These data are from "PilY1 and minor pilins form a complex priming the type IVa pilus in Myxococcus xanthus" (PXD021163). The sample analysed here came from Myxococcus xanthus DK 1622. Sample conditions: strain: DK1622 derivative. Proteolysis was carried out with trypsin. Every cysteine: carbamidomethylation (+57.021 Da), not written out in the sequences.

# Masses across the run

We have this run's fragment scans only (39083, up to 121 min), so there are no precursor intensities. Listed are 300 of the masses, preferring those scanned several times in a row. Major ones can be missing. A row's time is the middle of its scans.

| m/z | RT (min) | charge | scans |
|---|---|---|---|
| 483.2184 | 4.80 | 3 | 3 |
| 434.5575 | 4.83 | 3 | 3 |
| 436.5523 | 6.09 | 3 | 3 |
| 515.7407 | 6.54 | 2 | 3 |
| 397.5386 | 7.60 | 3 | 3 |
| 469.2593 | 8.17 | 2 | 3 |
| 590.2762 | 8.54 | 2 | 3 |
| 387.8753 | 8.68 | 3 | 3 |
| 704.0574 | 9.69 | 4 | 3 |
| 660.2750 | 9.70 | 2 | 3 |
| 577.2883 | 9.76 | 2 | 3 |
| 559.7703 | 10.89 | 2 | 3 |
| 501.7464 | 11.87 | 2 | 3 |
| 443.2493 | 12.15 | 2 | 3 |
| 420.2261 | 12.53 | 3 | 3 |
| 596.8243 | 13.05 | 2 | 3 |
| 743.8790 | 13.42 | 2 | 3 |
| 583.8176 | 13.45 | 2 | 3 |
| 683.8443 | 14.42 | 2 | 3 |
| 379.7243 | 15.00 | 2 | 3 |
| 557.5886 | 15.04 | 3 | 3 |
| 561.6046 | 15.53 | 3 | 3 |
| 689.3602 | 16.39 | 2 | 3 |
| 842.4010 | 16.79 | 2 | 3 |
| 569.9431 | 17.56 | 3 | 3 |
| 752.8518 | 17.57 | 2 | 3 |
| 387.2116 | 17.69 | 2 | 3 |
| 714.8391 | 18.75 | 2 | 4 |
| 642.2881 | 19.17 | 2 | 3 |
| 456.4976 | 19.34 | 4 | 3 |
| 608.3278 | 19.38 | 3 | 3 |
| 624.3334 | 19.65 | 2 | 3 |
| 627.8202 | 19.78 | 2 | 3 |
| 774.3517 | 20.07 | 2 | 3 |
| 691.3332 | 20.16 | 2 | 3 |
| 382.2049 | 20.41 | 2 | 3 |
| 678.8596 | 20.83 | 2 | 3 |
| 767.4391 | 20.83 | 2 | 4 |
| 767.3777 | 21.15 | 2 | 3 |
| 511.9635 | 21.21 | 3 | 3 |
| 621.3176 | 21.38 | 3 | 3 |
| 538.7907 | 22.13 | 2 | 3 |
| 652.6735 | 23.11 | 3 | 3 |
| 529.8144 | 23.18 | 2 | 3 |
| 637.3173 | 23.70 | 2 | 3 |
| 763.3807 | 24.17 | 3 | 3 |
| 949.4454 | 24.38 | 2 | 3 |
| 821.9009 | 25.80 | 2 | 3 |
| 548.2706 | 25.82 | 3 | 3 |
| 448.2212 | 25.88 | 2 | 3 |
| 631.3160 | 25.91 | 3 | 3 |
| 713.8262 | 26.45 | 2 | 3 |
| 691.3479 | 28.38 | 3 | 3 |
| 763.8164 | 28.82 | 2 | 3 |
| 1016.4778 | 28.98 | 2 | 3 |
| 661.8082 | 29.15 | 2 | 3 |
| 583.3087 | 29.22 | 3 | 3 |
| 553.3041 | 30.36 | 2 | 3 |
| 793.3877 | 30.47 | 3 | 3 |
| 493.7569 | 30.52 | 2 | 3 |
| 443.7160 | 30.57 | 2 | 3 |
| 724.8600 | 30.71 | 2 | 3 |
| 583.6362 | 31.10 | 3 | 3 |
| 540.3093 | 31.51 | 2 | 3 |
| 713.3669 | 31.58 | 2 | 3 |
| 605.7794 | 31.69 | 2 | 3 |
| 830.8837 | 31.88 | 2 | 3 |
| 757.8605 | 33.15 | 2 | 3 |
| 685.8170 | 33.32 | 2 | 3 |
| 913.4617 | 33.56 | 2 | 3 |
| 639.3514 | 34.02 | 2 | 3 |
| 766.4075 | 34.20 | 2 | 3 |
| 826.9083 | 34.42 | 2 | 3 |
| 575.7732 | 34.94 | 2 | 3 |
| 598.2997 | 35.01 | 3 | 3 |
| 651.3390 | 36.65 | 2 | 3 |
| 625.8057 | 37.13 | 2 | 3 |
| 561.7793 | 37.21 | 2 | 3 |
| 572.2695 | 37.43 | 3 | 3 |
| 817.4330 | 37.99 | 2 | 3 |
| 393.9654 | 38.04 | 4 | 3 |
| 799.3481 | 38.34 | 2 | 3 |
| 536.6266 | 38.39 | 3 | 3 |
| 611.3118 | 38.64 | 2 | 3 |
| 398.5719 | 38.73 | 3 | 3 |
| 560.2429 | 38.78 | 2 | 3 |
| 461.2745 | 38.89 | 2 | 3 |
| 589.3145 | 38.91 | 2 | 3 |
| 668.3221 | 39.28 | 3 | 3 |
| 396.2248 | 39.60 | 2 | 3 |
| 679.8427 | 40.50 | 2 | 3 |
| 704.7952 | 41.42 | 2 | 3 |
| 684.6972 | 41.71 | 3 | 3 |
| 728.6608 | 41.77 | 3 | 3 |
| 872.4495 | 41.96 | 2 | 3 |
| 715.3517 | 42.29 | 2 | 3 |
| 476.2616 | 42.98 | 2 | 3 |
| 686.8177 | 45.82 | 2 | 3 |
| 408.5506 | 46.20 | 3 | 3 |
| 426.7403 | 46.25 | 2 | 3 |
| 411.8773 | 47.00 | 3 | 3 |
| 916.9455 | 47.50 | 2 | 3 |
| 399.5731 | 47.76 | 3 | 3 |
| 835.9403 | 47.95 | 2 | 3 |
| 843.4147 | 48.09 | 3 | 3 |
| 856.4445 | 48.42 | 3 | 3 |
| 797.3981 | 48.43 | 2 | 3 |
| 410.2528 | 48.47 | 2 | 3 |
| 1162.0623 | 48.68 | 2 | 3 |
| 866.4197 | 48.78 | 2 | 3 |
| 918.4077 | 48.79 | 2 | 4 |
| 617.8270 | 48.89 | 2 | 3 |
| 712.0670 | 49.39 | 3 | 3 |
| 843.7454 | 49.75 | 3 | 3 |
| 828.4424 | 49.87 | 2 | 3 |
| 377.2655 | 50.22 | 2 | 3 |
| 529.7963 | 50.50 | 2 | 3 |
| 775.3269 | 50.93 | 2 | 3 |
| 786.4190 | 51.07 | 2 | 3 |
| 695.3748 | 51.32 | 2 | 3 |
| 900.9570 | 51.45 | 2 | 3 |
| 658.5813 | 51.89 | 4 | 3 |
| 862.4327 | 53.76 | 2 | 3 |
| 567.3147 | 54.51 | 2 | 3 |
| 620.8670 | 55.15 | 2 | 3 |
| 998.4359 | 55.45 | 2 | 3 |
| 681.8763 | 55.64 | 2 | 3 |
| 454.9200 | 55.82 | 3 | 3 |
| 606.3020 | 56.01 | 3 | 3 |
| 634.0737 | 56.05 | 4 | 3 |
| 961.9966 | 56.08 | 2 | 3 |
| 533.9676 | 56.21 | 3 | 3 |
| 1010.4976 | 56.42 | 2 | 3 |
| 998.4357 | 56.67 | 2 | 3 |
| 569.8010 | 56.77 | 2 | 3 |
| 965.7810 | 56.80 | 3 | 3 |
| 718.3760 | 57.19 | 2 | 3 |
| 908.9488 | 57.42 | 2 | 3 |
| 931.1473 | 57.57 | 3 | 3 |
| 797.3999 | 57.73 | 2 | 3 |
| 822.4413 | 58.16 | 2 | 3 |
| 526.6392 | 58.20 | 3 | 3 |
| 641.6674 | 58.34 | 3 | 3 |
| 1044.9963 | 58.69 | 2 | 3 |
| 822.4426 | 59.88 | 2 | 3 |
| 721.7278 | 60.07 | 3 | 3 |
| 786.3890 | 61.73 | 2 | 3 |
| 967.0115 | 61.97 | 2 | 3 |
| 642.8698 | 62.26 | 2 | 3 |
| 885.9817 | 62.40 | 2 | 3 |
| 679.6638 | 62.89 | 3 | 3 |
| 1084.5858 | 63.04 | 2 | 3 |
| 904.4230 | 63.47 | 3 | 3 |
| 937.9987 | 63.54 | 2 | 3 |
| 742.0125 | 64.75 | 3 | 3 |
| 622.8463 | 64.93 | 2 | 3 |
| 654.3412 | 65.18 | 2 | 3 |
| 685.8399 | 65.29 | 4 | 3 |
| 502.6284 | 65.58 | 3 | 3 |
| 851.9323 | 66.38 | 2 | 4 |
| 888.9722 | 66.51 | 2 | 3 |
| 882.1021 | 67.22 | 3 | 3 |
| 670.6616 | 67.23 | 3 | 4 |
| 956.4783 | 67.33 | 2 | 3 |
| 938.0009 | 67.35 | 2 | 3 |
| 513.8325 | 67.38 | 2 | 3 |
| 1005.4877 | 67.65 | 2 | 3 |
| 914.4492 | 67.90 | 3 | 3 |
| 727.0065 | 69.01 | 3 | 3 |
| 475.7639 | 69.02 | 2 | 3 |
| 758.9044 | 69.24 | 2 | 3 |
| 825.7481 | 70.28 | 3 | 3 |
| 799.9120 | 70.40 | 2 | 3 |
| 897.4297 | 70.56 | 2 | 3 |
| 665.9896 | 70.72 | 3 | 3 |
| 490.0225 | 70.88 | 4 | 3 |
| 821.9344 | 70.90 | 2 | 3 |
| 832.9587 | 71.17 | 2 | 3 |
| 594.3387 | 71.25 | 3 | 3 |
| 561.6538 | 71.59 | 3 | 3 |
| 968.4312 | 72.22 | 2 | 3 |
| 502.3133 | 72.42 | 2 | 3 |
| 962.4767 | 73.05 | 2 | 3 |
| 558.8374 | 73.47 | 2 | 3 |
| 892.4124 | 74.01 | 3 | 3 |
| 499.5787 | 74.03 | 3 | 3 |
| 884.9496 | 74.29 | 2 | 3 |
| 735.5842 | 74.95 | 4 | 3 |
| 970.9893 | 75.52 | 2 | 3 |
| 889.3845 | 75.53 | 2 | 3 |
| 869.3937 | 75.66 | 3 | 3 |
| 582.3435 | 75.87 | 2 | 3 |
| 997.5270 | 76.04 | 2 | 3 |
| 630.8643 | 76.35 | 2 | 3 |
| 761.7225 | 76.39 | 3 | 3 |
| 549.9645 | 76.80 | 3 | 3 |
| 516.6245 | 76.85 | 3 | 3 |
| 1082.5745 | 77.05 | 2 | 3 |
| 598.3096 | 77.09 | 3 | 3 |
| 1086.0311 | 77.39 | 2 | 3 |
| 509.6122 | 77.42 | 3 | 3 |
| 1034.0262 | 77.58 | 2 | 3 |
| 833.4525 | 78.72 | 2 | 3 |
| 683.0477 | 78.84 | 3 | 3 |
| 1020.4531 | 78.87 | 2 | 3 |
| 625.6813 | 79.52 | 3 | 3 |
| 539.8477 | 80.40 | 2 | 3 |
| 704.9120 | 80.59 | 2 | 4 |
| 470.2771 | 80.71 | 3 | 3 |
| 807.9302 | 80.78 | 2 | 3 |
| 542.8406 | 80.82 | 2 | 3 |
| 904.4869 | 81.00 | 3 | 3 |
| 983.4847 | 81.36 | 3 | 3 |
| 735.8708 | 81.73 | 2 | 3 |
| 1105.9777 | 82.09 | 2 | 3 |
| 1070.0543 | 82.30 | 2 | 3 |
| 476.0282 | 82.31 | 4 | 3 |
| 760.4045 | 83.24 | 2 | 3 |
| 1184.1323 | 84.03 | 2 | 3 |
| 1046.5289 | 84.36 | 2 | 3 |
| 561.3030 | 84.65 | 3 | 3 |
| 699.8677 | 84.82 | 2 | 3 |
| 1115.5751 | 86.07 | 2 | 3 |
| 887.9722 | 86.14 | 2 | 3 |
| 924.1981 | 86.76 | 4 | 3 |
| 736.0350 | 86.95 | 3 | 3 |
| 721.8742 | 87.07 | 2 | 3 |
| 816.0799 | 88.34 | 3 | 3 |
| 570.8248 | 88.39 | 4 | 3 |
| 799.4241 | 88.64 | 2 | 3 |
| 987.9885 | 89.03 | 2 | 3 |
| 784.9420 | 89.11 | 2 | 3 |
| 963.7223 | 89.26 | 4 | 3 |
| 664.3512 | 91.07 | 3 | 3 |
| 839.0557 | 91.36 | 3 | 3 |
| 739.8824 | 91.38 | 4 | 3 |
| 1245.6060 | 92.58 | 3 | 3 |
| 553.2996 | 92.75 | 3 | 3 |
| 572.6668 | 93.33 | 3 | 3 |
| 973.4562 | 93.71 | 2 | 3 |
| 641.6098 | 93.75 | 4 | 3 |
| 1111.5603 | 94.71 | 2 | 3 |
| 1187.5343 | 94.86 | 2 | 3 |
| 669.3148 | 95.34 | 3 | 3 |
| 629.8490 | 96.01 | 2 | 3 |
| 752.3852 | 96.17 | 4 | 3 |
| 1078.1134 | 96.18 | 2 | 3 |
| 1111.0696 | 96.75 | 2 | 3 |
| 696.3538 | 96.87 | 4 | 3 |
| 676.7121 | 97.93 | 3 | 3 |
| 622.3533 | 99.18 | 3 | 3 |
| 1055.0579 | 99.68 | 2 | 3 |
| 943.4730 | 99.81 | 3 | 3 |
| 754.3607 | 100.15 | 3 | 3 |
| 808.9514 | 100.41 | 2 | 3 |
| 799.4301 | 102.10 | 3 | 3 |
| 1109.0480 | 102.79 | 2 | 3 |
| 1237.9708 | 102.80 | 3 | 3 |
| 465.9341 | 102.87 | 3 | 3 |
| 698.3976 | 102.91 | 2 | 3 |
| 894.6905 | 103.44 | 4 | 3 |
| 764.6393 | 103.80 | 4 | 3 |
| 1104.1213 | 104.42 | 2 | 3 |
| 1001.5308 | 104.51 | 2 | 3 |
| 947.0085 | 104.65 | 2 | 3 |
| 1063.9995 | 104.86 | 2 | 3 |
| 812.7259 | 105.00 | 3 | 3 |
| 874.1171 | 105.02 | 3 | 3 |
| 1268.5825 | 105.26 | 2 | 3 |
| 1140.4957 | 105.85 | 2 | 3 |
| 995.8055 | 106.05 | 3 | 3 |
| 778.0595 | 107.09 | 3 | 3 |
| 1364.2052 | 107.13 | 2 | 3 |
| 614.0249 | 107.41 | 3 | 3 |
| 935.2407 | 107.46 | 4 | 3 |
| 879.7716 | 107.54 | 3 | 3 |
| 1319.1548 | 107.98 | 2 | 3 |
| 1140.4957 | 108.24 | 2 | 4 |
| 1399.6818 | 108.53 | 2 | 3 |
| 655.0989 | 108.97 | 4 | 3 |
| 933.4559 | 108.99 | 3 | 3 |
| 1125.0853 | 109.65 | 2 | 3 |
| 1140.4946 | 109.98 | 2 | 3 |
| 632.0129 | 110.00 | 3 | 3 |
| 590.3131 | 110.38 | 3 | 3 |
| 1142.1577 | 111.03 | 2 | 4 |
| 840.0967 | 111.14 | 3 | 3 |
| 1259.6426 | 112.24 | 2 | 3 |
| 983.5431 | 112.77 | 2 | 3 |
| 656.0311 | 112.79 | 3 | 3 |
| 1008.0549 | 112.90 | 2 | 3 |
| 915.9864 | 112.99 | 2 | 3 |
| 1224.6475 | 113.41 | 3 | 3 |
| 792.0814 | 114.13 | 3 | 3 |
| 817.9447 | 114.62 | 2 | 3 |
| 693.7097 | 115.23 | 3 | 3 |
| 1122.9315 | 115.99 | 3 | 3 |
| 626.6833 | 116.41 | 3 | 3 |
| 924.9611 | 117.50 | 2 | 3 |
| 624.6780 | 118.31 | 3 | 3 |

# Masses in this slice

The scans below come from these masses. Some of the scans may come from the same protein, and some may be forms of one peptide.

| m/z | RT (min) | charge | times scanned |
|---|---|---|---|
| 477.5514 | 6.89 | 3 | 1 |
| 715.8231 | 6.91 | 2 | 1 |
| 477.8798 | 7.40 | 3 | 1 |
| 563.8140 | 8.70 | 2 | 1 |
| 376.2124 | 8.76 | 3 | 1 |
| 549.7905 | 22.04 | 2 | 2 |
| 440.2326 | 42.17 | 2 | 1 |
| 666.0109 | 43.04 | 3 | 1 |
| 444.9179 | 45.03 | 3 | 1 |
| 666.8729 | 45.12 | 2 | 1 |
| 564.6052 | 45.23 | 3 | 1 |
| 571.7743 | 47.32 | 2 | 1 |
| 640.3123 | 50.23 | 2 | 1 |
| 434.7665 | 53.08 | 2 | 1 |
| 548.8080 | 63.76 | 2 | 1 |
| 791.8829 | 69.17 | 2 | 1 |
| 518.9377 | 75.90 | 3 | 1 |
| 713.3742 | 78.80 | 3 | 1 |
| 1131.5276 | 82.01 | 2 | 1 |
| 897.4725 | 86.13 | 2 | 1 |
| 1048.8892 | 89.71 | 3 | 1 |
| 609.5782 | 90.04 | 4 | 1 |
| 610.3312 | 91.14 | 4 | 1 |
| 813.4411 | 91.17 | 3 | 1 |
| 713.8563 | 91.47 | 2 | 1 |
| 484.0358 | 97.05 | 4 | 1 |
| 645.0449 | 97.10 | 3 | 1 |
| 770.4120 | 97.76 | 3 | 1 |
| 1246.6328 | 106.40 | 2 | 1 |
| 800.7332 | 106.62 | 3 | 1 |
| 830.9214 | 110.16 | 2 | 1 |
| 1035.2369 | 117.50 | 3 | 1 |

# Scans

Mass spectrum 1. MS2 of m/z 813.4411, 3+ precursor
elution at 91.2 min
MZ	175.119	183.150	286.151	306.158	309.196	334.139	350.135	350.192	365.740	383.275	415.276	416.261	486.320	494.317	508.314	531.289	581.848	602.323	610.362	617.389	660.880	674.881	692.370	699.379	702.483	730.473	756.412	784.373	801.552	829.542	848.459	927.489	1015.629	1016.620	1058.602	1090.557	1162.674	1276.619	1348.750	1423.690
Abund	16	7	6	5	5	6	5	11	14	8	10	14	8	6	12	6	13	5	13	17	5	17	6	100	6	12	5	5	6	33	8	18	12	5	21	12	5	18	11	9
Peak identities:
175.12 y1
286.15 y2-NH3
309.20 b5++
334.14 internal FGE
350.14 internal GEY
350.19 y6++
365.74 b6++
383.28 b3
415.28 b7++
416.26 y3
508.31 b8++
531.29 y4
581.85 b9++
602.32 y5
610.36 b10++
617.39 b5
674.88 b11++
699.38 y6
702.48 a6
730.47 b6
756.41 b12++
801.55 a7
829.54 b7
927.49 y8
1015.63 b8
1090.56 y9
1276.62 y11
1348.75 b11
1423.69 y12
Top hit: LLRPHIVWFGEYLDPADIQR
How sure: 99%
Source protein: NAD-dependent protein deacylase (cobB, Q1D737)

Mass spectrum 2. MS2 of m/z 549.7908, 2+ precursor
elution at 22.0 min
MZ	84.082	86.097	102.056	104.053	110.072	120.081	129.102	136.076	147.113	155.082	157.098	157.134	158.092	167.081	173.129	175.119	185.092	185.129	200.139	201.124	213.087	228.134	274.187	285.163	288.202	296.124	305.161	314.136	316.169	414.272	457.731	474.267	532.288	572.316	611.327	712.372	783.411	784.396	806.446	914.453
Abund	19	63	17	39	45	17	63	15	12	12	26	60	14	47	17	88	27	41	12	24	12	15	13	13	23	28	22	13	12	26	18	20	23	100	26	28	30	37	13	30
Peak identities:
86.10 imm(L/I)
102.06 imm(E)
104.05 imm(M)
110.07 imm(H)
157.13 a2
158.09 y1-NH3
175.12 y1
185.13 b2
288.20 y2
316.17 b3
457.73 y8++
474.27 y4
611.33 y5
712.37 y6
783.41 y7
914.45 y8
Top hit: ALMATHGELR
How sure: 99%
Source protein: Long-chain-fatty-acid CoA ligase (MXAN_1528, Q1DC43)

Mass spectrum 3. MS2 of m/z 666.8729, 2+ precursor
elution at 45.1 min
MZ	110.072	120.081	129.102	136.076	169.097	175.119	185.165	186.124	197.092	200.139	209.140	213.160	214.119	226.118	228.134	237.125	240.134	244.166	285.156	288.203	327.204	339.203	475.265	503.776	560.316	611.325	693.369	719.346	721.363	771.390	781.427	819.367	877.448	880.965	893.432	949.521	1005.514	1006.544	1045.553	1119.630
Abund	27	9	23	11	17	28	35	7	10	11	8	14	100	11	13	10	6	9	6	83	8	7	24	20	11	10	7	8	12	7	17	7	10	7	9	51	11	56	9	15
Peak identities:
110.07 imm(H)
169.10 internal PA
175.12 y1
186.12 a2
197.09 b2-NH3
200.14 internal NI-CO
214.12 b2
226.12 internal GPA
228.13 internal NI
285.16 internal NIG
288.20 y2
327.20 b3
339.20 internal IGPA
475.27 y9++
503.78 y10++
560.32 y11++
611.33 y5
781.43 y7
949.52 y9
1006.54 y10
1045.55 b11
1119.63 y11
Top hit: VNIGPALGHADLR
How sure: 99%
Source protein: Long-chain-fatty-acid CoA ligase (MXAN_1528, Q1DC43)

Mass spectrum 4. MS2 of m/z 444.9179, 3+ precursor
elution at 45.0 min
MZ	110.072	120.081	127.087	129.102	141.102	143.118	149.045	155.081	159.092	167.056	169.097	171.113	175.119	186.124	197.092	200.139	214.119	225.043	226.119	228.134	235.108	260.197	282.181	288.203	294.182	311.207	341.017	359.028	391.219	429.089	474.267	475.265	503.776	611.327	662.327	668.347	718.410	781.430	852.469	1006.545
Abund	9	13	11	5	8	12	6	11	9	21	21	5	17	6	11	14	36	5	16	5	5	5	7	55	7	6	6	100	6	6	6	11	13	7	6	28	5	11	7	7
The same neutral mass as scan 3, at another charge and at about the same time. The peaks in common include scan 3's b2, y1, y2, y5, y7, y9++, y10 and y10++.
Peak identities:
110.07 imm(H)
127.09 internal GP-CO
141.10 internal PA-CO
143.12 internal IG-CO
155.08 internal GP
169.10 internal PA
171.11 internal IG
175.12 y1
186.12 a2
197.09 b2-NH3
200.14 internal NI-CO
214.12 b2
226.12 internal GPA
228.13 internal NI
282.18 internal PAL
288.20 y2
391.22 y7++
474.27 y4
475.27 y9++
503.78 y10++
611.33 y5
668.35 y6
781.43 y7
852.47 y8
1006.55 y10
Top hit: VNIGPALGHADLR
How sure: 99%
Source protein: Long-chain-fatty-acid CoA ligase (MXAN_1528, Q1DC43)

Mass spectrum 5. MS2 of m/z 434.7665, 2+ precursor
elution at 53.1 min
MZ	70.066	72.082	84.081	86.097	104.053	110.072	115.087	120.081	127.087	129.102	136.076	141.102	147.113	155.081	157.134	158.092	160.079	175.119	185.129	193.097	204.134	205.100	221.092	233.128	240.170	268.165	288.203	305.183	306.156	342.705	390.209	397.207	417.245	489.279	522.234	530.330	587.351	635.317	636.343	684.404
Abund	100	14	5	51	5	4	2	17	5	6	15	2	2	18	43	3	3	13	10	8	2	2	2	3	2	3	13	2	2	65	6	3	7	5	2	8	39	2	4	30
Peak identities:
70.07 imm(P)
86.10 imm(L/I)
127.09 internal PG-CO
155.08 internal PG
157.13 a2
158.09 y1-NH3
175.12 y1
185.13 b2
268.17 internal LPG
288.20 y2
342.71 y6++
397.21 internal PGIE
417.25 y3
530.33 y4
587.35 y5
684.40 y6
Top hit: ALPGIELR
How sure: 98%
Source protein: Long-chain-fatty-acid CoA ligase (MXAN_1528, Q1DC43)

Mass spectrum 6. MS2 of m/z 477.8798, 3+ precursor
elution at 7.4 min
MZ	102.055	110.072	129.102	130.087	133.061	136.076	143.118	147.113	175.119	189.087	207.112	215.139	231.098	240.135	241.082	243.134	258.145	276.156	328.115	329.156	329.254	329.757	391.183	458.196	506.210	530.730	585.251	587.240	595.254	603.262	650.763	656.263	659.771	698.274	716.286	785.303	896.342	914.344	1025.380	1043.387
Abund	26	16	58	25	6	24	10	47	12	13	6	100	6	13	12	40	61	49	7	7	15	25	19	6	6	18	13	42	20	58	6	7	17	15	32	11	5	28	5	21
Peak identities:
102.06 imm(E)
129.10 y1-H2O
130.09 y1-NH3
147.11 y1
215.14 a2
243.13 b2
258.15 y2-H2O
276.16 y2
328.12 internal DPN(deam)
329.16 internal GRD
391.18 y3
458.20 internal EGRD
506.21 y4
530.73 y9++
585.25 y5-H2O
595.25 y10++
603.26 y5
650.76 y11-H2O++
659.77 y11++
Top hit: LEEEGRDPN(deam)DEK
How sure: 99%
Source protein: Long-chain-fatty-acid CoA ligase (MXAN_1528, Q1DC43)

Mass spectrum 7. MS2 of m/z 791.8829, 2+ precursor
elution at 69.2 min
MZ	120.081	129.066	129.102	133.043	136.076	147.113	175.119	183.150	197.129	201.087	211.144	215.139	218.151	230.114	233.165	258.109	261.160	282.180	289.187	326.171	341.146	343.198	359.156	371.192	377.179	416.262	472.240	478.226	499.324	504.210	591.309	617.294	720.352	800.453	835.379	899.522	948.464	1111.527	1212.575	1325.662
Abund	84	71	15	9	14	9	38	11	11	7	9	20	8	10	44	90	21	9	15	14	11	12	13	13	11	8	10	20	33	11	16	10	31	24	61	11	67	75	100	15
Peak identities:
129.07 b2
136.08 imm(Y)
175.12 y1
197.13 internal IT-H2O
201.09 internal AE
215.14 internal IT
230.11 a3
258.11 b3
343.20 a4
371.19 b4
377.18 y3
472.24 b5
478.23 y4
591.31 y5
617.29 b6-H2O
720.35 y6
835.38 y7
948.46 y8
1111.53 y9
1212.58 y10
1325.66 y11
Top hit: GAEITYIDELTSDR
How sure: 99%
Source protein: Long-chain-fatty-acid CoA ligase (MXAN_1528, Q1DC43)

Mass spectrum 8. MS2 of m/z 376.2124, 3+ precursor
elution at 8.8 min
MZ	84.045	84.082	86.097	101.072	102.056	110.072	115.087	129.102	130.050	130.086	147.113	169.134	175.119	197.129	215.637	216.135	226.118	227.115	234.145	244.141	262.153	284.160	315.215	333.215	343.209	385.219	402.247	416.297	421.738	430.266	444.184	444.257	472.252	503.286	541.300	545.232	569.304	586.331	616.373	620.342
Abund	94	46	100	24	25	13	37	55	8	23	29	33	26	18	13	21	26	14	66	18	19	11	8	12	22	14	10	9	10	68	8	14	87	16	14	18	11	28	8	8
Peak identities:
84.05 imm(E-H2O)
84.08 imm(K-NH3)
101.07 imm(Q)
102.06 imm(E)
129.10 y1-H2O
130.09 y1-NH3
147.11 y1
215.64 y4++
216.14 y2-H2O
227.12 b2-NH3
234.15 y2
244.14 b2
284.16 internal PVS
315.22 a3
333.22 y3
343.21 b3
385.22 internal RVE
430.27 y4
444.26 a4
472.25 b4
541.30 y5-NH3
569.30 b5
Top hit: SRVEPQPVSK
How sure: 99%
Source protein: Long-chain-fatty-acid CoA ligase (MXAN_1528, Q1DC43)

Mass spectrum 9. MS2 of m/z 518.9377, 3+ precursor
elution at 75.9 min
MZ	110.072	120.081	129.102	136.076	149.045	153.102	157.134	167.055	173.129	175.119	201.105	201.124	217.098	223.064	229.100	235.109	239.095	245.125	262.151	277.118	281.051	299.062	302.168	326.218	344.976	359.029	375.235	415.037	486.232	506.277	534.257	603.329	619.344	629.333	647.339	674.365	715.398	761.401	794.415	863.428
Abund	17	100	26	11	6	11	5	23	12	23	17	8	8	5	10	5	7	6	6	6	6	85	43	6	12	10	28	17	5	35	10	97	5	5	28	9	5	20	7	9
Peak identities:
120.08 imm(F)
173.13 internal LS-CO
175.12 y1
201.11 internal PM-CO
201.12 internal LS
217.10 internal FS-H2O
229.10 internal PM
235.11 internal FS
245.13 y2-NH3
262.15 y2
277.12 internal EF
302.17 y5++
375.24 y3
506.28 y4
534.26 b4
603.33 y5
619.34 a5
629.33 b5-H2O
647.34 b5
674.37 y6
761.40 y7
794.42 b6
863.43 b7-H2O
Top hit: KEFELFSAPMLSR
How sure: 99%
Source protein: Long-chain-fatty-acid CoA ligase (MXAN_1528, Q1DC43)

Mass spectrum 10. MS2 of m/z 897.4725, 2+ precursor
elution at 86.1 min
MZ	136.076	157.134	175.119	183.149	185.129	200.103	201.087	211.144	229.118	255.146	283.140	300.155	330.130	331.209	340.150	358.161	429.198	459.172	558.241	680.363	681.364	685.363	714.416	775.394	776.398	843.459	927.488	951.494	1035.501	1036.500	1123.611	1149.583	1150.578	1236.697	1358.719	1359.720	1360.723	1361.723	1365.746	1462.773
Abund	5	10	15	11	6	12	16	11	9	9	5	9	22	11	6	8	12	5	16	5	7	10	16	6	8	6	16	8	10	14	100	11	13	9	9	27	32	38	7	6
Peak identities:
175.12 y1
183.15 internal IP-CO
201.09 b2
211.14 internal IP
229.12 internal EV
330.13 b3
331.21 y3
340.15 internal EEV-H2O
358.16 internal EEV
429.20 b4
558.24 b5
927.49 y9
1123.61 y11
1236.70 y12
1365.75 y13
Top hit: AEEVEIPVPDVVADVGR
How sure: 99%
Source protein: Long-chain-fatty-acid CoA ligase (MXAN_1528, Q1DC43)

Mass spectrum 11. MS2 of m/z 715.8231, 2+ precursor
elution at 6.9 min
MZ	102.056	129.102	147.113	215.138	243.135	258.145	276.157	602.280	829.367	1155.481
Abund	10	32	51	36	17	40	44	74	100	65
Compared with scan 6, the neutral mass is about 0.99 Da lighter. Shared peaks include scan 6's b2, y1 and y2. Moved by the same mass: that scan's y5 to 602.28.
Peak identities:
102.06 imm(E)
129.10 y1-H2O
147.11 y1
215.14 a2
243.14 b2
258.15 y2-H2O
276.16 y2
602.28 y5
829.37 b7
1155.48 b10
Top hit: LEEEGRDPNDEK
How sure: 90%
Source protein: Long-chain-fatty-acid CoA ligase (MXAN_1528, Q1DC43)

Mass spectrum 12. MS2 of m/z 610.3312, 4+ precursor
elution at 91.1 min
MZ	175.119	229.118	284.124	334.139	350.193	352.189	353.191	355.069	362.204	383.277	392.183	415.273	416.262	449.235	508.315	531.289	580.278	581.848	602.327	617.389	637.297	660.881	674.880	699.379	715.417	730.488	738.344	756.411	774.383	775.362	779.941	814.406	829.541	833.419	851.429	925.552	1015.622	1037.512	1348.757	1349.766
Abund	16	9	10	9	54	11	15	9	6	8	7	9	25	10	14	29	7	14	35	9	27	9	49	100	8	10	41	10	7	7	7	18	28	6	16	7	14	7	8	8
The same neutral mass as scan 1, in a different charge state and at about the same time. The peaks in common include that scan's b11++, b12++, y1, y3, y4, y5, y6 and y6++.
Peak identities:
175.12 y1
229.12 internal LD
284.12 internal DPA
334.14 internal FGE
350.19 y6++
383.28 b3
392.18 internal YLD
415.27 b7++
416.26 y3
508.32 b8++
531.29 y4
581.85 b9++
602.33 y5
617.39 b5
674.88 b11++
699.38 y6
756.41 b12++
814.41 y7
829.54 b7
1015.62 b8
1348.76 b11
1349.77 b11 iso1
Top hit: LLRPHIVWFGEYLDPADIQR
How sure: 99%
Source protein: NAD-dependent protein deacylase (cobB, Q1D737)

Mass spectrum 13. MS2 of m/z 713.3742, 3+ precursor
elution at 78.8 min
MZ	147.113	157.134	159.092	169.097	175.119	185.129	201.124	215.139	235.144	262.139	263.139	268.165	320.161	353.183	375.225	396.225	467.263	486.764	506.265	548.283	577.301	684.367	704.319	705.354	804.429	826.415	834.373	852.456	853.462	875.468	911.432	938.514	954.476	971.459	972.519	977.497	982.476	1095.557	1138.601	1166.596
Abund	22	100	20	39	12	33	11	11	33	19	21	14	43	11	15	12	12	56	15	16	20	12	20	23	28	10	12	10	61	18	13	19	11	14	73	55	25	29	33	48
Peak identities:
147.11 y1
157.13 a2
159.09 imm(W)
169.10 internal PA
185.13 b2
262.14 y2
268.17 internal PAV
353.18 y6++
375.23 y3
396.23 internal PAVQ
467.26 internal PAVQA
486.76 y9++
506.27 y4
548.28 b10++
577.30 y5
684.37 b6
705.35 y6
804.43 y7
852.46 b8
875.47 y8
972.52 y9
977.50 y18++
1095.56 b10
1138.60 a11
1166.60 b11
Top hit: AIDEVRPAWGAPAVQAMLDK
How sure: 99%
Source protein: Long-chain-fatty-acid CoA ligase (MXAN_1528, Q1DC43)

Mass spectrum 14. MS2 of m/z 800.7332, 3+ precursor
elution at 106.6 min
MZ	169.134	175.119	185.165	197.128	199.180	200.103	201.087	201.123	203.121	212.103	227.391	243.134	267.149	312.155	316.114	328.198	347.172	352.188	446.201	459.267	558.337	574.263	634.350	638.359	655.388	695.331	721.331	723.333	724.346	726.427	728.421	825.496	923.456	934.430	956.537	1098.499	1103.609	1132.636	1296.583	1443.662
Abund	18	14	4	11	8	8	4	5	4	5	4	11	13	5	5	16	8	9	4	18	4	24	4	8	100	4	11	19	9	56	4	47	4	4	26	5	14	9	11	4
Peak identities: nothing assigned
Top hit: unassigned

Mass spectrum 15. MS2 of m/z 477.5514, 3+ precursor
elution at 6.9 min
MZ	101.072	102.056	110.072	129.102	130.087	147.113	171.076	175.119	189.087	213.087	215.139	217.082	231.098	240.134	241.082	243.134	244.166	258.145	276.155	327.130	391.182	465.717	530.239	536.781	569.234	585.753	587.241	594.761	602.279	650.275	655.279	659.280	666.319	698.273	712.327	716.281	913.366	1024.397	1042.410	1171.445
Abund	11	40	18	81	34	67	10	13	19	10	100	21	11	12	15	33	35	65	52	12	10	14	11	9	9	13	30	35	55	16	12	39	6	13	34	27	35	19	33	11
The same neutral mass as scan 11, at another charge and at about the same time. The peaks in common include that scan's b2, y1, y2 and y5.
Peak identities:
102.06 imm(E)
129.10 y1-H2O
130.09 y1-NH3
147.11 y1
213.09 internal DP
215.14 a2
243.13 b2
258.15 y2-H2O
276.16 y2
327.13 internal DPN
391.18 y3
465.72 y8++
530.24 y9++
585.75 y10-H2O++
594.76 y10++
602.28 y5
650.28 y11-H2O++
659.28 y11++
Top hit: LEEEGRDPNDEK
How sure: 99%
Source protein: Long-chain-fatty-acid CoA ligase (MXAN_1528, Q1DC43)

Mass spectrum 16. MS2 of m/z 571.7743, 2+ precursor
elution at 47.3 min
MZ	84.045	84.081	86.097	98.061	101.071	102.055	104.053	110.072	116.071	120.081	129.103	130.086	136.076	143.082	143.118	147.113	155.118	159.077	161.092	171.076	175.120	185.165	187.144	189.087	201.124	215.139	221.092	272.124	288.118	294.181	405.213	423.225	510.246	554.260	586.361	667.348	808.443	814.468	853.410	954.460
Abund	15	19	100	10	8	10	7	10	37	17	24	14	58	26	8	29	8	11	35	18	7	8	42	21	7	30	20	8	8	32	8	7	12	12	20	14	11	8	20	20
Peak identities:
84.05 imm(E-H2O)
84.08 imm(K-NH3)
86.10 imm(L/I)
102.06 imm(E)
104.05 imm(M)
120.08 imm(F)
129.10 y1-H2O
130.09 y1-NH3
147.11 y1
159.08 internal TG
161.09 a2
171.08 b2-H2O
189.09 b2
272.12 b3-H2O
288.12 internal TGE
294.18 y2
405.21 y3-H2O
423.23 y3
554.26 y4
667.35 y5
853.41 y7
954.46 y8
Top hit: STTGELMEFK
How sure: 99%
Source protein: Long-chain-fatty-acid CoA ligase (MXAN_1528, Q1DC43)

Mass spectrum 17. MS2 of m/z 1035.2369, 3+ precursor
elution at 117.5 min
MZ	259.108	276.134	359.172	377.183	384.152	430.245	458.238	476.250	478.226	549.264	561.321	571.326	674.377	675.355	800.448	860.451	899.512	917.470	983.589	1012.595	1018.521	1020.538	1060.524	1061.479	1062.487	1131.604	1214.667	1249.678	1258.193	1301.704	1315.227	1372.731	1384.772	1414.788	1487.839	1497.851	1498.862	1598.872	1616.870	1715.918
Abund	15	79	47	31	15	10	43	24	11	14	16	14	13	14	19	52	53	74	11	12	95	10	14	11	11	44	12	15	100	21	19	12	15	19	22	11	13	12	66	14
Peak identities:
259.11 b2-NH3
276.13 b2
359.17 b3-H2O
377.18 b3
458.24 b4-H2O
476.25 b4
478.23 y4
549.26 y5
571.33 b5-H2O
860.45 y8
917.47 y9
1018.52 y10
1131.60 y11
1249.68 y25-NH3++
1258.19 y25++
1301.70 y13
1372.73 y14
1414.79 y28++
1487.84 b14
1598.87 y16-H2O
1616.87 y16
1715.92 y17
Top hit: FQTVIPQLGPHGLVPFAGLLTGPTLASSER
How sure: 90%
Source protein: Outer membrane protein beta-barrel domain-containing protein (MXAN_4025, Q1D569)

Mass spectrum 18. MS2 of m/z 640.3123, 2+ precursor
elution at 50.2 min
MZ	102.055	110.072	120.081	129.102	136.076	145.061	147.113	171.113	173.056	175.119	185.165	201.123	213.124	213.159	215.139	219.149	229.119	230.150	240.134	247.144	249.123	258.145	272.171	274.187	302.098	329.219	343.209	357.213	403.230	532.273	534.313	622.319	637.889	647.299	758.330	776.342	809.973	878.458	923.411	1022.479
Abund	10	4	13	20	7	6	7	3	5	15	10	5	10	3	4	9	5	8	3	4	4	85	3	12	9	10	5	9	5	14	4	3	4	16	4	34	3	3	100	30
Peak identities:
102.06 imm(E)
120.08 imm(F)
145.06 b2
171.11 internal GL
175.12 y1
185.17 internal LV-CO
201.12 internal EV-CO
213.16 internal LV
219.15 internal VF-CO
229.12 internal EV
230.15 a3
240.13 b3-H2O
247.14 internal VF
258.15 b3
274.19 y2
329.22 a4
357.21 b4
403.23 y3
532.27 y4
647.30 y5
758.33 y6-H2O
776.34 y6
923.41 y7
1022.48 y8
Top hit: SGLVFEDEEVR
How sure: 99%
Source protein: Long-chain-fatty-acid CoA ligase (MXAN_1528, Q1DC43)

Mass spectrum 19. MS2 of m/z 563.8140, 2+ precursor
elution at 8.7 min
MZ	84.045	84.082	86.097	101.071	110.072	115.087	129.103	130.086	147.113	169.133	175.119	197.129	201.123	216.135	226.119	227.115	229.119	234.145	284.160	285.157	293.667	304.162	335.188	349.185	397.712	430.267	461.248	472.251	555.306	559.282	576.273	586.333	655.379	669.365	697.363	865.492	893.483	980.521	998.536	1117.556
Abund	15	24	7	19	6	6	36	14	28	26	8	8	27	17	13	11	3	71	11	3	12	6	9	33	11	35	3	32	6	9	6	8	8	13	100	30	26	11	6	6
Same neutral mass as scan 8, in a different charge state and at about the same time. Recurring here: that scan's b4, y1, y2 and y4.
Peak identities:
84.05 imm(E-H2O)
84.08 imm(K-NH3)
101.07 imm(Q)
129.10 y1-H2O
130.09 y1-NH3
147.11 y1
169.13 internal PV-CO
197.13 internal PV
201.12 internal VE-CO
216.14 y2-H2O
226.12 internal PQ
227.12 b2-NH3
229.12 internal VE
234.15 y2
284.16 internal PVS
285.16 b5++
349.19 b6++
397.71 b7++
430.27 y4
472.25 b4
555.31 prec-NH3++
655.38 y6
669.37 a6
697.36 b6
865.49 a8
893.48 b8
980.52 b9
Top hit: SRVEPQPVSK
How sure: 99%
Source protein: Long-chain-fatty-acid CoA ligase (MXAN_1528, Q1DC43)

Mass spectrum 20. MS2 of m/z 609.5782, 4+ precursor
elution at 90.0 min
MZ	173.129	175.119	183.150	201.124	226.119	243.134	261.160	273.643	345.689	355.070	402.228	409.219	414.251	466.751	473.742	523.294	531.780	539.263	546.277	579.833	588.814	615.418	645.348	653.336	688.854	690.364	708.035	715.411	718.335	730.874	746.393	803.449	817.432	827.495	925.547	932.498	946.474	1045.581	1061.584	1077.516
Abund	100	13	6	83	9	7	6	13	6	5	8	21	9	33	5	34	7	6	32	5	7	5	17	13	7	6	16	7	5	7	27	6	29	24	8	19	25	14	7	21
Peak identities:
173.13 a2
175.12 y1
201.12 b2
243.13 internal LE
273.64 y4++
409.22 y3
473.74 y8++
539.26 y9++
546.28 y4
645.35 y5
690.36 internal PAHRDL
708.04 y18+++
746.39 y6
817.43 y7
946.47 y8
1077.52 y9
Top hit: TVIPAHRDLLELMEATVHAYR
How sure: 99%
Source protein: Long-chain-fatty-acid CoA ligase (MXAN_1528, Q1DC43)

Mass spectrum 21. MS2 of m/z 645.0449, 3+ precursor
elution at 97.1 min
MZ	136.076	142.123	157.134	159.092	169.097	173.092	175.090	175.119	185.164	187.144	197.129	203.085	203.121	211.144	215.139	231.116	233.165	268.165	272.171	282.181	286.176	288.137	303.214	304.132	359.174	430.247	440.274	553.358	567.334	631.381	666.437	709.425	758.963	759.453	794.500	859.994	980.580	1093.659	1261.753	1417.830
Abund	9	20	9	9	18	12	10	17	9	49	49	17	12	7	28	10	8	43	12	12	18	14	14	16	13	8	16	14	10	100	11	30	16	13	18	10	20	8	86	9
Peak identities:
159.09 imm(W)
169.10 internal PA
173.09 internal TA
175.09 internal AM-CO
187.14 a2
197.13 b2-H2O
203.09 internal AM
203.12 internal MV-CO
215.14 b2
231.12 internal MV
268.17 b3-H2O
282.18 internal PAL
286.18 b3
288.14 internal MVG
303.21 y2
304.13 internal TAM
359.17 internal AMVG
440.27 y3
553.36 y4
631.38 y10++
666.44 y5
709.43 y12++
758.96 y13++
794.50 y6
859.99 y15++
980.58 y7
1093.66 y8
1261.75 y10
1417.83 y12
Top hit: ITAMVGVPALWQLLHRK
How sure: 99%
Source protein: Long-chain-fatty-acid CoA ligase (MXAN_1528, Q1DC43)

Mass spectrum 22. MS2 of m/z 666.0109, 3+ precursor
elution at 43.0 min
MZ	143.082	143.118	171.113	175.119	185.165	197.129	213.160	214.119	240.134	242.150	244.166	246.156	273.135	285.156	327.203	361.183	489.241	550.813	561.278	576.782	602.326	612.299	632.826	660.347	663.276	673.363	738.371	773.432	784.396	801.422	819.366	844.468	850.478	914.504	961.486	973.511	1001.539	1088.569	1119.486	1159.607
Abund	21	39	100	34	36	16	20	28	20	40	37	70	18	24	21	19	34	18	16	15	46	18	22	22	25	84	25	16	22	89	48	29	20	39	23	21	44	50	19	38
Peak identities:
143.08 b2
175.12 y1
214.12 b3
285.16 b4
561.28 y4
576.78 b12++
612.30 b13++
632.83 y11++
660.35 y5
738.37 y13++
773.43 y6
844.47 y7
973.51 y8
Top hit: AAAAVHPNPGHEALVAWER
How sure: 99%
Source protein: NAD-dependent protein deacylase (cobB, Q1D737)
Likely also present: VAASSLQALQDAR (2+, m/z 665.36): b2 171.11, b3 242.15, y2 246.16, y3 361.18, y4 489.24, y5 602.33, y6 673.36, y7 801.42, y8 914.50, y9 1001.54, y10 1088.57, y11 1159.61

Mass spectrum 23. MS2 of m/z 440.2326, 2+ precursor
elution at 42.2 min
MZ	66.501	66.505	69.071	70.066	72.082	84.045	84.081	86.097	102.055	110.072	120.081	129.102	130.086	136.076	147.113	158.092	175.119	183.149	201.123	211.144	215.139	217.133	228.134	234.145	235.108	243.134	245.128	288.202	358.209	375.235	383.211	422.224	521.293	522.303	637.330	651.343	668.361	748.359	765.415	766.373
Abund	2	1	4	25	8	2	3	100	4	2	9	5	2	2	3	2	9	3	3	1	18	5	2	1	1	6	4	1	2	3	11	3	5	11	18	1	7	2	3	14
Peak identities:
84.05 imm(E-H2O)
86.10 imm(L/I)
102.06 imm(E)
120.08 imm(F)
158.09 y1-NH3
175.12 y1
201.12 internal SL
215.14 a2
235.11 internal FS
243.13 b2
288.20 y2
358.21 y3-NH3
375.24 y3
522.30 y4
637.33 y5
748.36 y6-H2O
766.37 y6
Top hit: IEDFSLR
How sure: 99%
Source protein: NAD-dependent protein deacylase (cobB, Q1D737)
Likely also present: LPFVSTSK (2+, m/z 439.75): y1 147.11, b2 211.14, y2 234.15, y4 422.22, y5 521.29, y6 668.36, y7 765.42

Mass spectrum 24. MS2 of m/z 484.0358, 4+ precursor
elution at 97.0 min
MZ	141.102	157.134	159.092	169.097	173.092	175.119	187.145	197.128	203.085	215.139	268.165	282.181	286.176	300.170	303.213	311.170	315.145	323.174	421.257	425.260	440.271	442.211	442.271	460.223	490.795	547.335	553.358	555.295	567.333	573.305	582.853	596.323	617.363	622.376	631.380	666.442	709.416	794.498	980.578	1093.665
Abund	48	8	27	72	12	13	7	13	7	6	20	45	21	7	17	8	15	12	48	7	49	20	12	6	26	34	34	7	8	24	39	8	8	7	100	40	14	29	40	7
The same neutral mass as scan 21, in a different charge state and at about the same time. Recurring here: scan 21's y3, y4, y5, y6, y7, y8, y10++ and y12++.
Peak identities:
141.10 internal PA-CO
159.09 imm(W)
169.10 internal PA
173.09 internal TA
187.15 a2
197.13 b2-H2O
203.09 internal AM
215.14 b2
268.17 b3-H2O
282.18 internal PAL
286.18 b3
300.17 internal LW
303.21 y2
315.15 internal WQ
421.26 y10+++
440.27 y3
490.80 y7++
547.34 y8++
553.36 y4
555.30 b6-H2O
573.31 b6
582.85 y9++
631.38 y10++
666.44 y5
709.42 y12++
794.50 y6
980.58 y7
1093.67 y8
Top hit: ITAMVGVPALWQLLHRK
How sure: 99%
Source protein: Long-chain-fatty-acid CoA ligase (MXAN_1528, Q1DC43)

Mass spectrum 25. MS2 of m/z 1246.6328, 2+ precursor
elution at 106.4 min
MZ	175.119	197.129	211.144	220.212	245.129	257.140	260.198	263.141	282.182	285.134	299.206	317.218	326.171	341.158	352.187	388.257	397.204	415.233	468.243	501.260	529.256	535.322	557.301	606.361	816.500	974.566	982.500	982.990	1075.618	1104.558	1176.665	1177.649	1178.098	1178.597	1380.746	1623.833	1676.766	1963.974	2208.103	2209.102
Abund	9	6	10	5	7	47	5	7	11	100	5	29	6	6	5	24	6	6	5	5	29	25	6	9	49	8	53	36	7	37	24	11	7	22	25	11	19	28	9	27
Peak identities:
211.14 internal PL
245.13 internal FP
257.14 a2
260.20 y2
282.18 internal APL
285.13 b2
299.21 y3-H2O
317.22 y3
341.16 internal PGW
388.26 y4
501.26 a4
529.26 b4
535.32 y5
606.36 y6
816.50 y8
974.57 y10
982.50 y19++
1075.62 y11
1104.56 y21++
1176.67 y12
1178.10 y22++
1380.75 y14
1623.83 y16
1676.77 b15
1963.97 y19
2208.10 y21
Top hit: HFPFPGWNEGFTTSAPLAFAGIK
How sure: 90%
Source protein: Long-chain-fatty-acid CoA ligase (MXAN_1528, Q1DC43)

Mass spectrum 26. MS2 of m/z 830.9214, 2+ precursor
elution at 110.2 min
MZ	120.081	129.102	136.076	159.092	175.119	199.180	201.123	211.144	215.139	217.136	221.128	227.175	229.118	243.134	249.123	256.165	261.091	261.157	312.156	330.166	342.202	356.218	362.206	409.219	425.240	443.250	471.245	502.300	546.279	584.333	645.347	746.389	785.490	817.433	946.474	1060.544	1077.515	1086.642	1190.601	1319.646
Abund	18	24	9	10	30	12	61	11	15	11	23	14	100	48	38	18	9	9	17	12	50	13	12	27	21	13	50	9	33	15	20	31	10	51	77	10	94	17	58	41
Relative to scan 20, the neutral mass is about 774.46 Da lighter. Shared peaks include that scan's y1, y3, y4, y5, y6, y7, y8 and y9.
Peak identities:
136.08 imm(Y)
175.12 y1
199.18 internal LL-CO
201.12 a2
215.14 internal LE-CO
227.18 internal LL
229.12 b2
243.13 internal LE
261.09 internal ME
342.20 b3
356.22 internal LLE
409.22 y3
443.25 a4
471.25 b4
546.28 y4
584.33 b5
645.35 y5
746.39 y6
817.43 y7
946.47 y8
1077.52 y9
1190.60 y10
1319.65 y11
Top hit: DLLELMEATVHAYR
How sure: 99%
Source protein: Long-chain-fatty-acid CoA ligase (MXAN_1528, Q1DC43)

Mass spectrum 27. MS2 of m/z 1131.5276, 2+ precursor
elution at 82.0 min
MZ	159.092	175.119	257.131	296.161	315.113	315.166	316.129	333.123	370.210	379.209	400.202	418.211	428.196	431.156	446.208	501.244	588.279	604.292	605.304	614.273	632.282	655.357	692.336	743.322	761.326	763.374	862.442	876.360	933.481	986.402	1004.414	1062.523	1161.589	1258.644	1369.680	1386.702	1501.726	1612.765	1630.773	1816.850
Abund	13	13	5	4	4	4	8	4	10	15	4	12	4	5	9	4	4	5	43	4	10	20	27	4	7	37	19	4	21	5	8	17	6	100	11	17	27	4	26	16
Peak identities:
159.09 imm(W)
175.12 y1
315.11 b4-H2O
316.13 internal WE
333.12 b4
379.21 y3
418.21 a5
428.20 b5-H2O
431.16 internal WED
446.21 b5
588.28 y5-NH3
604.29 a6
605.30 y5
614.27 b6-H2O
632.28 b6
692.34 y6
743.32 b7-H2O
761.33 b7
763.37 y7
862.44 y8
876.36 b8
933.48 y9
986.40 b9-H2O
1004.41 b9
1062.52 y10
1161.59 y11
1258.64 y12
1369.68 y13-NH3
1386.70 y13
1501.73 y14
1612.77 y15-H2O
1630.77 y15
1816.85 y16
Top hit: GMSGLWEDQPVEAVASPEGFR
How sure: 99%
Source protein: NAD-dependent protein deacylase (cobB, Q1D737)

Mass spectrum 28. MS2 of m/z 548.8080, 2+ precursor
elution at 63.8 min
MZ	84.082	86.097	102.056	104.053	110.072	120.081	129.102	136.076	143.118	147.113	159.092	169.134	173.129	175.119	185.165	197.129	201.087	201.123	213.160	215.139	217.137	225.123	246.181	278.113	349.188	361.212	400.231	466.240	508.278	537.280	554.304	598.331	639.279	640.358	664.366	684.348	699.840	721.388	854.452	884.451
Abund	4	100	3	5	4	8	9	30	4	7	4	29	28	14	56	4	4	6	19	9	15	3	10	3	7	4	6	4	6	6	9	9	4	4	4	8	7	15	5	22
Peak identities:
84.08 imm(K-NH3)
86.10 imm(L/I)
120.08 imm(F)
129.10 y1-H2O
136.08 imm(Y)
147.11 y1
185.17 a2
213.16 b2
246.18 y2
278.11 internal YGG
361.21 y3
508.28 y4
664.37 y6
721.39 y7
884.45 y8
Top hit: VLYGGVFDVK
How sure: 99%
Source protein: Long-chain-fatty-acid CoA ligase (MXAN_1528, Q1DC43)

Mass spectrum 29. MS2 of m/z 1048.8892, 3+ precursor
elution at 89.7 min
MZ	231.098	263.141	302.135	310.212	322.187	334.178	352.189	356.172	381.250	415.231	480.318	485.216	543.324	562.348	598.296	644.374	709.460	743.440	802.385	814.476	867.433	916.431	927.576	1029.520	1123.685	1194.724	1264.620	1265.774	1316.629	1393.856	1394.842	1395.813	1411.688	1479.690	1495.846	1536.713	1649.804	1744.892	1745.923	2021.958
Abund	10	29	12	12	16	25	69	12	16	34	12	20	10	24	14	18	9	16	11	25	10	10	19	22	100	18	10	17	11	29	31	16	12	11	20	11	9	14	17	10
Peak identities:
231.10 internal TE
302.14 internal TEA
310.21 internal PVL
334.18 internal YGL
356.17 b3
381.25 internal APVL
415.23 y4
480.32 internal PVLAV
485.22 b4
543.32 y5
562.35 y11++
598.30 b5
644.37 y6
743.44 y7
802.39 b7
814.48 y8
916.43 b8
927.58 y9
1029.52 b9
1123.69 y11
1194.72 y12
1265.77 y13
1316.63 b12
1479.69 b13
1495.85 y15
1536.71 b14
1649.80 b15
2021.96 b19
Top hit: AFHELGFNITEGYGLTEAAPVLAVTKPGNK
How sure: 99%
Source protein: Long-chain-fatty-acid CoA ligase (MXAN_1528, Q1DC43)

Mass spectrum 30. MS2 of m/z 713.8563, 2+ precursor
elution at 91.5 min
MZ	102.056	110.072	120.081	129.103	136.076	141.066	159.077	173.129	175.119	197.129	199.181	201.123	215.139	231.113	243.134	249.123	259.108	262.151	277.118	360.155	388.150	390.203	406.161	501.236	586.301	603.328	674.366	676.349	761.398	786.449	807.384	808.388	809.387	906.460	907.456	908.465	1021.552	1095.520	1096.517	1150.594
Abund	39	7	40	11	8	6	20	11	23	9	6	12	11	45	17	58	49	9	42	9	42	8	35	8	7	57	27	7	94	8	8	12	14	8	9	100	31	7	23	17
Compared with scan 9, the neutral mass is about 128.09 Da lighter. Shared peaks include scan 9's y1, y2, y5, y6 and y7. Moved by the same mass: scan 9's b4 to 406.16 (b3 here).
Peak identities:
102.06 a1
120.08 imm(F)
141.07 internal SA-H2O
159.08 internal SA
173.13 internal LS-CO
175.12 y1
201.12 internal LS
215.14 internal EL-CO
243.13 internal EL
249.12 a2
259.11 b2-H2O
262.15 y2
277.12 b2
388.15 b3-H2O
390.20 internal FEL
406.16 b3
501.24 b4-H2O
586.30 y5-NH3
603.33 y5
674.37 y6
761.40 y7
908.47 y8
1021.55 y9
1150.59 y10
Top hit: EFELFSAPMLSR
How sure: 99%
Source protein: Long-chain-fatty-acid CoA ligase (MXAN_1528, Q1DC43)

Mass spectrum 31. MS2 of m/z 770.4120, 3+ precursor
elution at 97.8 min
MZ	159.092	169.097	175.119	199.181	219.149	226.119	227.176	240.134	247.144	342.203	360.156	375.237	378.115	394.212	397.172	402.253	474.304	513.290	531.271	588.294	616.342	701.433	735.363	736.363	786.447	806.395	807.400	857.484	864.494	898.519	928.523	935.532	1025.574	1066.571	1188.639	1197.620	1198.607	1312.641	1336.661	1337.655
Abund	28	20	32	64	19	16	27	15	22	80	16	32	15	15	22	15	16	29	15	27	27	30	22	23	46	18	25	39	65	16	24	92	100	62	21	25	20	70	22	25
Peak identities:
175.12 y1
219.15 a2
240.13 internal PAA
247.14 b2
394.21 b3
513.29 y10++
616.34 y5
786.45 y7
857.48 y8
928.52 y9
1025.57 y10
1188.64 y11
Top hit: FVFLAAGTSGAVYPAAGIVDQVR
How sure: 90%
Source protein: NAD-dependent protein deacylase (cobB, Q1D737)

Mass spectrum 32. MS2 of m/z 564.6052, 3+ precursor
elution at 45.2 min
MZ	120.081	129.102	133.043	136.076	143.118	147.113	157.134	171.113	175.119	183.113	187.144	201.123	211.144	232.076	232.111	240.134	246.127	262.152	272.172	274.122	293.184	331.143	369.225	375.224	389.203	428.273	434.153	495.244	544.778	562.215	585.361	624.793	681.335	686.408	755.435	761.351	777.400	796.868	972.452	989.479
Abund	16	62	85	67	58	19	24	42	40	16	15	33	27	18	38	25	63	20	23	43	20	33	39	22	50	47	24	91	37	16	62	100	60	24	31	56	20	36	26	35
Peak identities:
133.04 imm(C(cam))
136.08 imm(Y)
143.12 a2
171.11 b2
175.12 y1
232.08 internal AC
246.13 internal CL-CO
272.17 y2
274.12 internal CL
331.14 b3
389.20 y6++
428.27 y3
434.15 internal CLC
495.24 y8++
544.78 y9++
562.22 internal PDYAD
624.79 y10++
681.34 y11++
761.35 y12++
777.40 y6
796.87 y13++
972.45 y8-NH3
989.48 y8
Top hit: VACLCVPDYADRPR
How sure: 99%
Source protein: Long-chain-fatty-acid CoA ligase (MXAN_1528, Q1DC43)

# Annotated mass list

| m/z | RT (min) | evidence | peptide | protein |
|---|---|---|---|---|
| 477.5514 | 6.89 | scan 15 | LEEEGRDPNDEK | Long-chain-fatty-acid CoA ligase (Q1DC43) |
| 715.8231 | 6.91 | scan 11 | LEEEGRDPNDEK | Long-chain-fatty-acid CoA ligase (Q1DC43) |
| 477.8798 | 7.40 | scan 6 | LEEEGRDPN(deam)DEK | Long-chain-fatty-acid CoA ligase (Q1DC43) |
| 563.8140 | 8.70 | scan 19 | SRVEPQPVSK | Long-chain-fatty-acid CoA ligase (Q1DC43) |
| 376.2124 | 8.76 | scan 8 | SRVEPQPVSK | Long-chain-fatty-acid CoA ligase (Q1DC43) |
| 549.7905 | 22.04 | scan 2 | ALMATHGELR | Long-chain-fatty-acid CoA ligase (Q1DC43) |
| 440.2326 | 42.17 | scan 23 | IEDFSLR | cobB |
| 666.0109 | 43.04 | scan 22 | AAAAVHPNPGHEALVAWER | cobB |
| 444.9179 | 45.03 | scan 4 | VNIGPALGHADLR | Long-chain-fatty-acid CoA ligase (Q1DC43) |
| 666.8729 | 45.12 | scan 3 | VNIGPALGHADLR | Long-chain-fatty-acid CoA ligase (Q1DC43) |
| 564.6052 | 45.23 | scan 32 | VACLCVPDYADRPR | Long-chain-fatty-acid CoA ligase (Q1DC43) |
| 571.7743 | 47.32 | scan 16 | STTGELMEFK | Long-chain-fatty-acid CoA ligase (Q1DC43) |
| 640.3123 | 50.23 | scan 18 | SGLVFEDEEVR | Long-chain-fatty-acid CoA ligase (Q1DC43) |
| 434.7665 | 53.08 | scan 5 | ALPGIELR | Long-chain-fatty-acid CoA ligase (Q1DC43) |
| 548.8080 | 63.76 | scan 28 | VLYGGVFDVK | Long-chain-fatty-acid CoA ligase (Q1DC43) |
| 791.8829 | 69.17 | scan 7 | GAEITYIDELTSDR | Long-chain-fatty-acid CoA ligase (Q1DC43) |
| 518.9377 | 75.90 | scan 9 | KEFELFSAPMLSR | Long-chain-fatty-acid CoA ligase (Q1DC43) |
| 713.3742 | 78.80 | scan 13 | AIDEVRPAWGAPAVQAMLDK | Long-chain-fatty-acid CoA ligase (Q1DC43) |
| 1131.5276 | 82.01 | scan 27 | GMSGLWEDQPVEAVASPEGFR | cobB |
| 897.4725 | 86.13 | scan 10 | AEEVEIPVPDVVADVGR | Long-chain-fatty-acid CoA ligase (Q1DC43) |
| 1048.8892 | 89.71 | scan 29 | AFHELGFNITEGYGLTEAAPVLAVTKPGNK | Long-chain-fatty-acid CoA ligase (Q1DC43) |
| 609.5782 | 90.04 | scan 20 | TVIPAHRDLLELMEATVHAYR | Long-chain-fatty-acid CoA ligase (Q1DC43) |
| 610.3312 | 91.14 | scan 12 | LLRPHIVWFGEYLDPADIQR | cobB |
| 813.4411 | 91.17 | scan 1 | LLRPHIVWFGEYLDPADIQR | cobB |
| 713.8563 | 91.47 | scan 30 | EFELFSAPMLSR | Long-chain-fatty-acid CoA ligase (Q1DC43) |
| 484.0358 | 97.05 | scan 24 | ITAMVGVPALWQLLHRK | Long-chain-fatty-acid CoA ligase (Q1DC43) |
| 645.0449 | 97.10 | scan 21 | ITAMVGVPALWQLLHRK | Long-chain-fatty-acid CoA ligase (Q1DC43) |
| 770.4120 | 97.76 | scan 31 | FVFLAAGTSGAVYPAAGIVDQVR | cobB |
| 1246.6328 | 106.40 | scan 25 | HFPFPGWNEGFTTSAPLAFAGIK | Long-chain-fatty-acid CoA ligase (Q1DC43) |
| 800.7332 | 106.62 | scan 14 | unassigned | - |
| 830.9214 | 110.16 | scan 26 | DLLELMEATVHAYR | Long-chain-fatty-acid CoA ligase (Q1DC43) |
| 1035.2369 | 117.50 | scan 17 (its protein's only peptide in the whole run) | FQTVIPQLGPHGLVPFAGLLTGPTLASSER | Outer membrane protein beta-barrel domain-containing protein (Q1D569) (rests on one peptide) |

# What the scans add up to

- Scans 1, 12, 22, 23, 27 and 31: 5 peptides of NAD-dependent protein deacylase (cobB, Q1D737). These scans cover residues 31-51, 67-85, 150-176 and 184-206 of its 245 residues.
- Scans 2, 3, 4, 5, 6, 7, 8, 9, 10, 11, 13, 15, 16, 18, 19, 20, 21, 24, 25, 26, 28, 29, 30 and 32: 19 peptides of Long-chain-fatty-acid CoA ligase (MXAN_1528, Q1DC43). These scans cover residues 172-182, 233-244, 311-333, 416-438, 446-465, 555-575, 783-796, 806-822, 840-849, 889-918, 927-934, 1037-1050, 1218-1234, 1243-1252, 1351-1360 and 1401-1413 of its 1470 residues.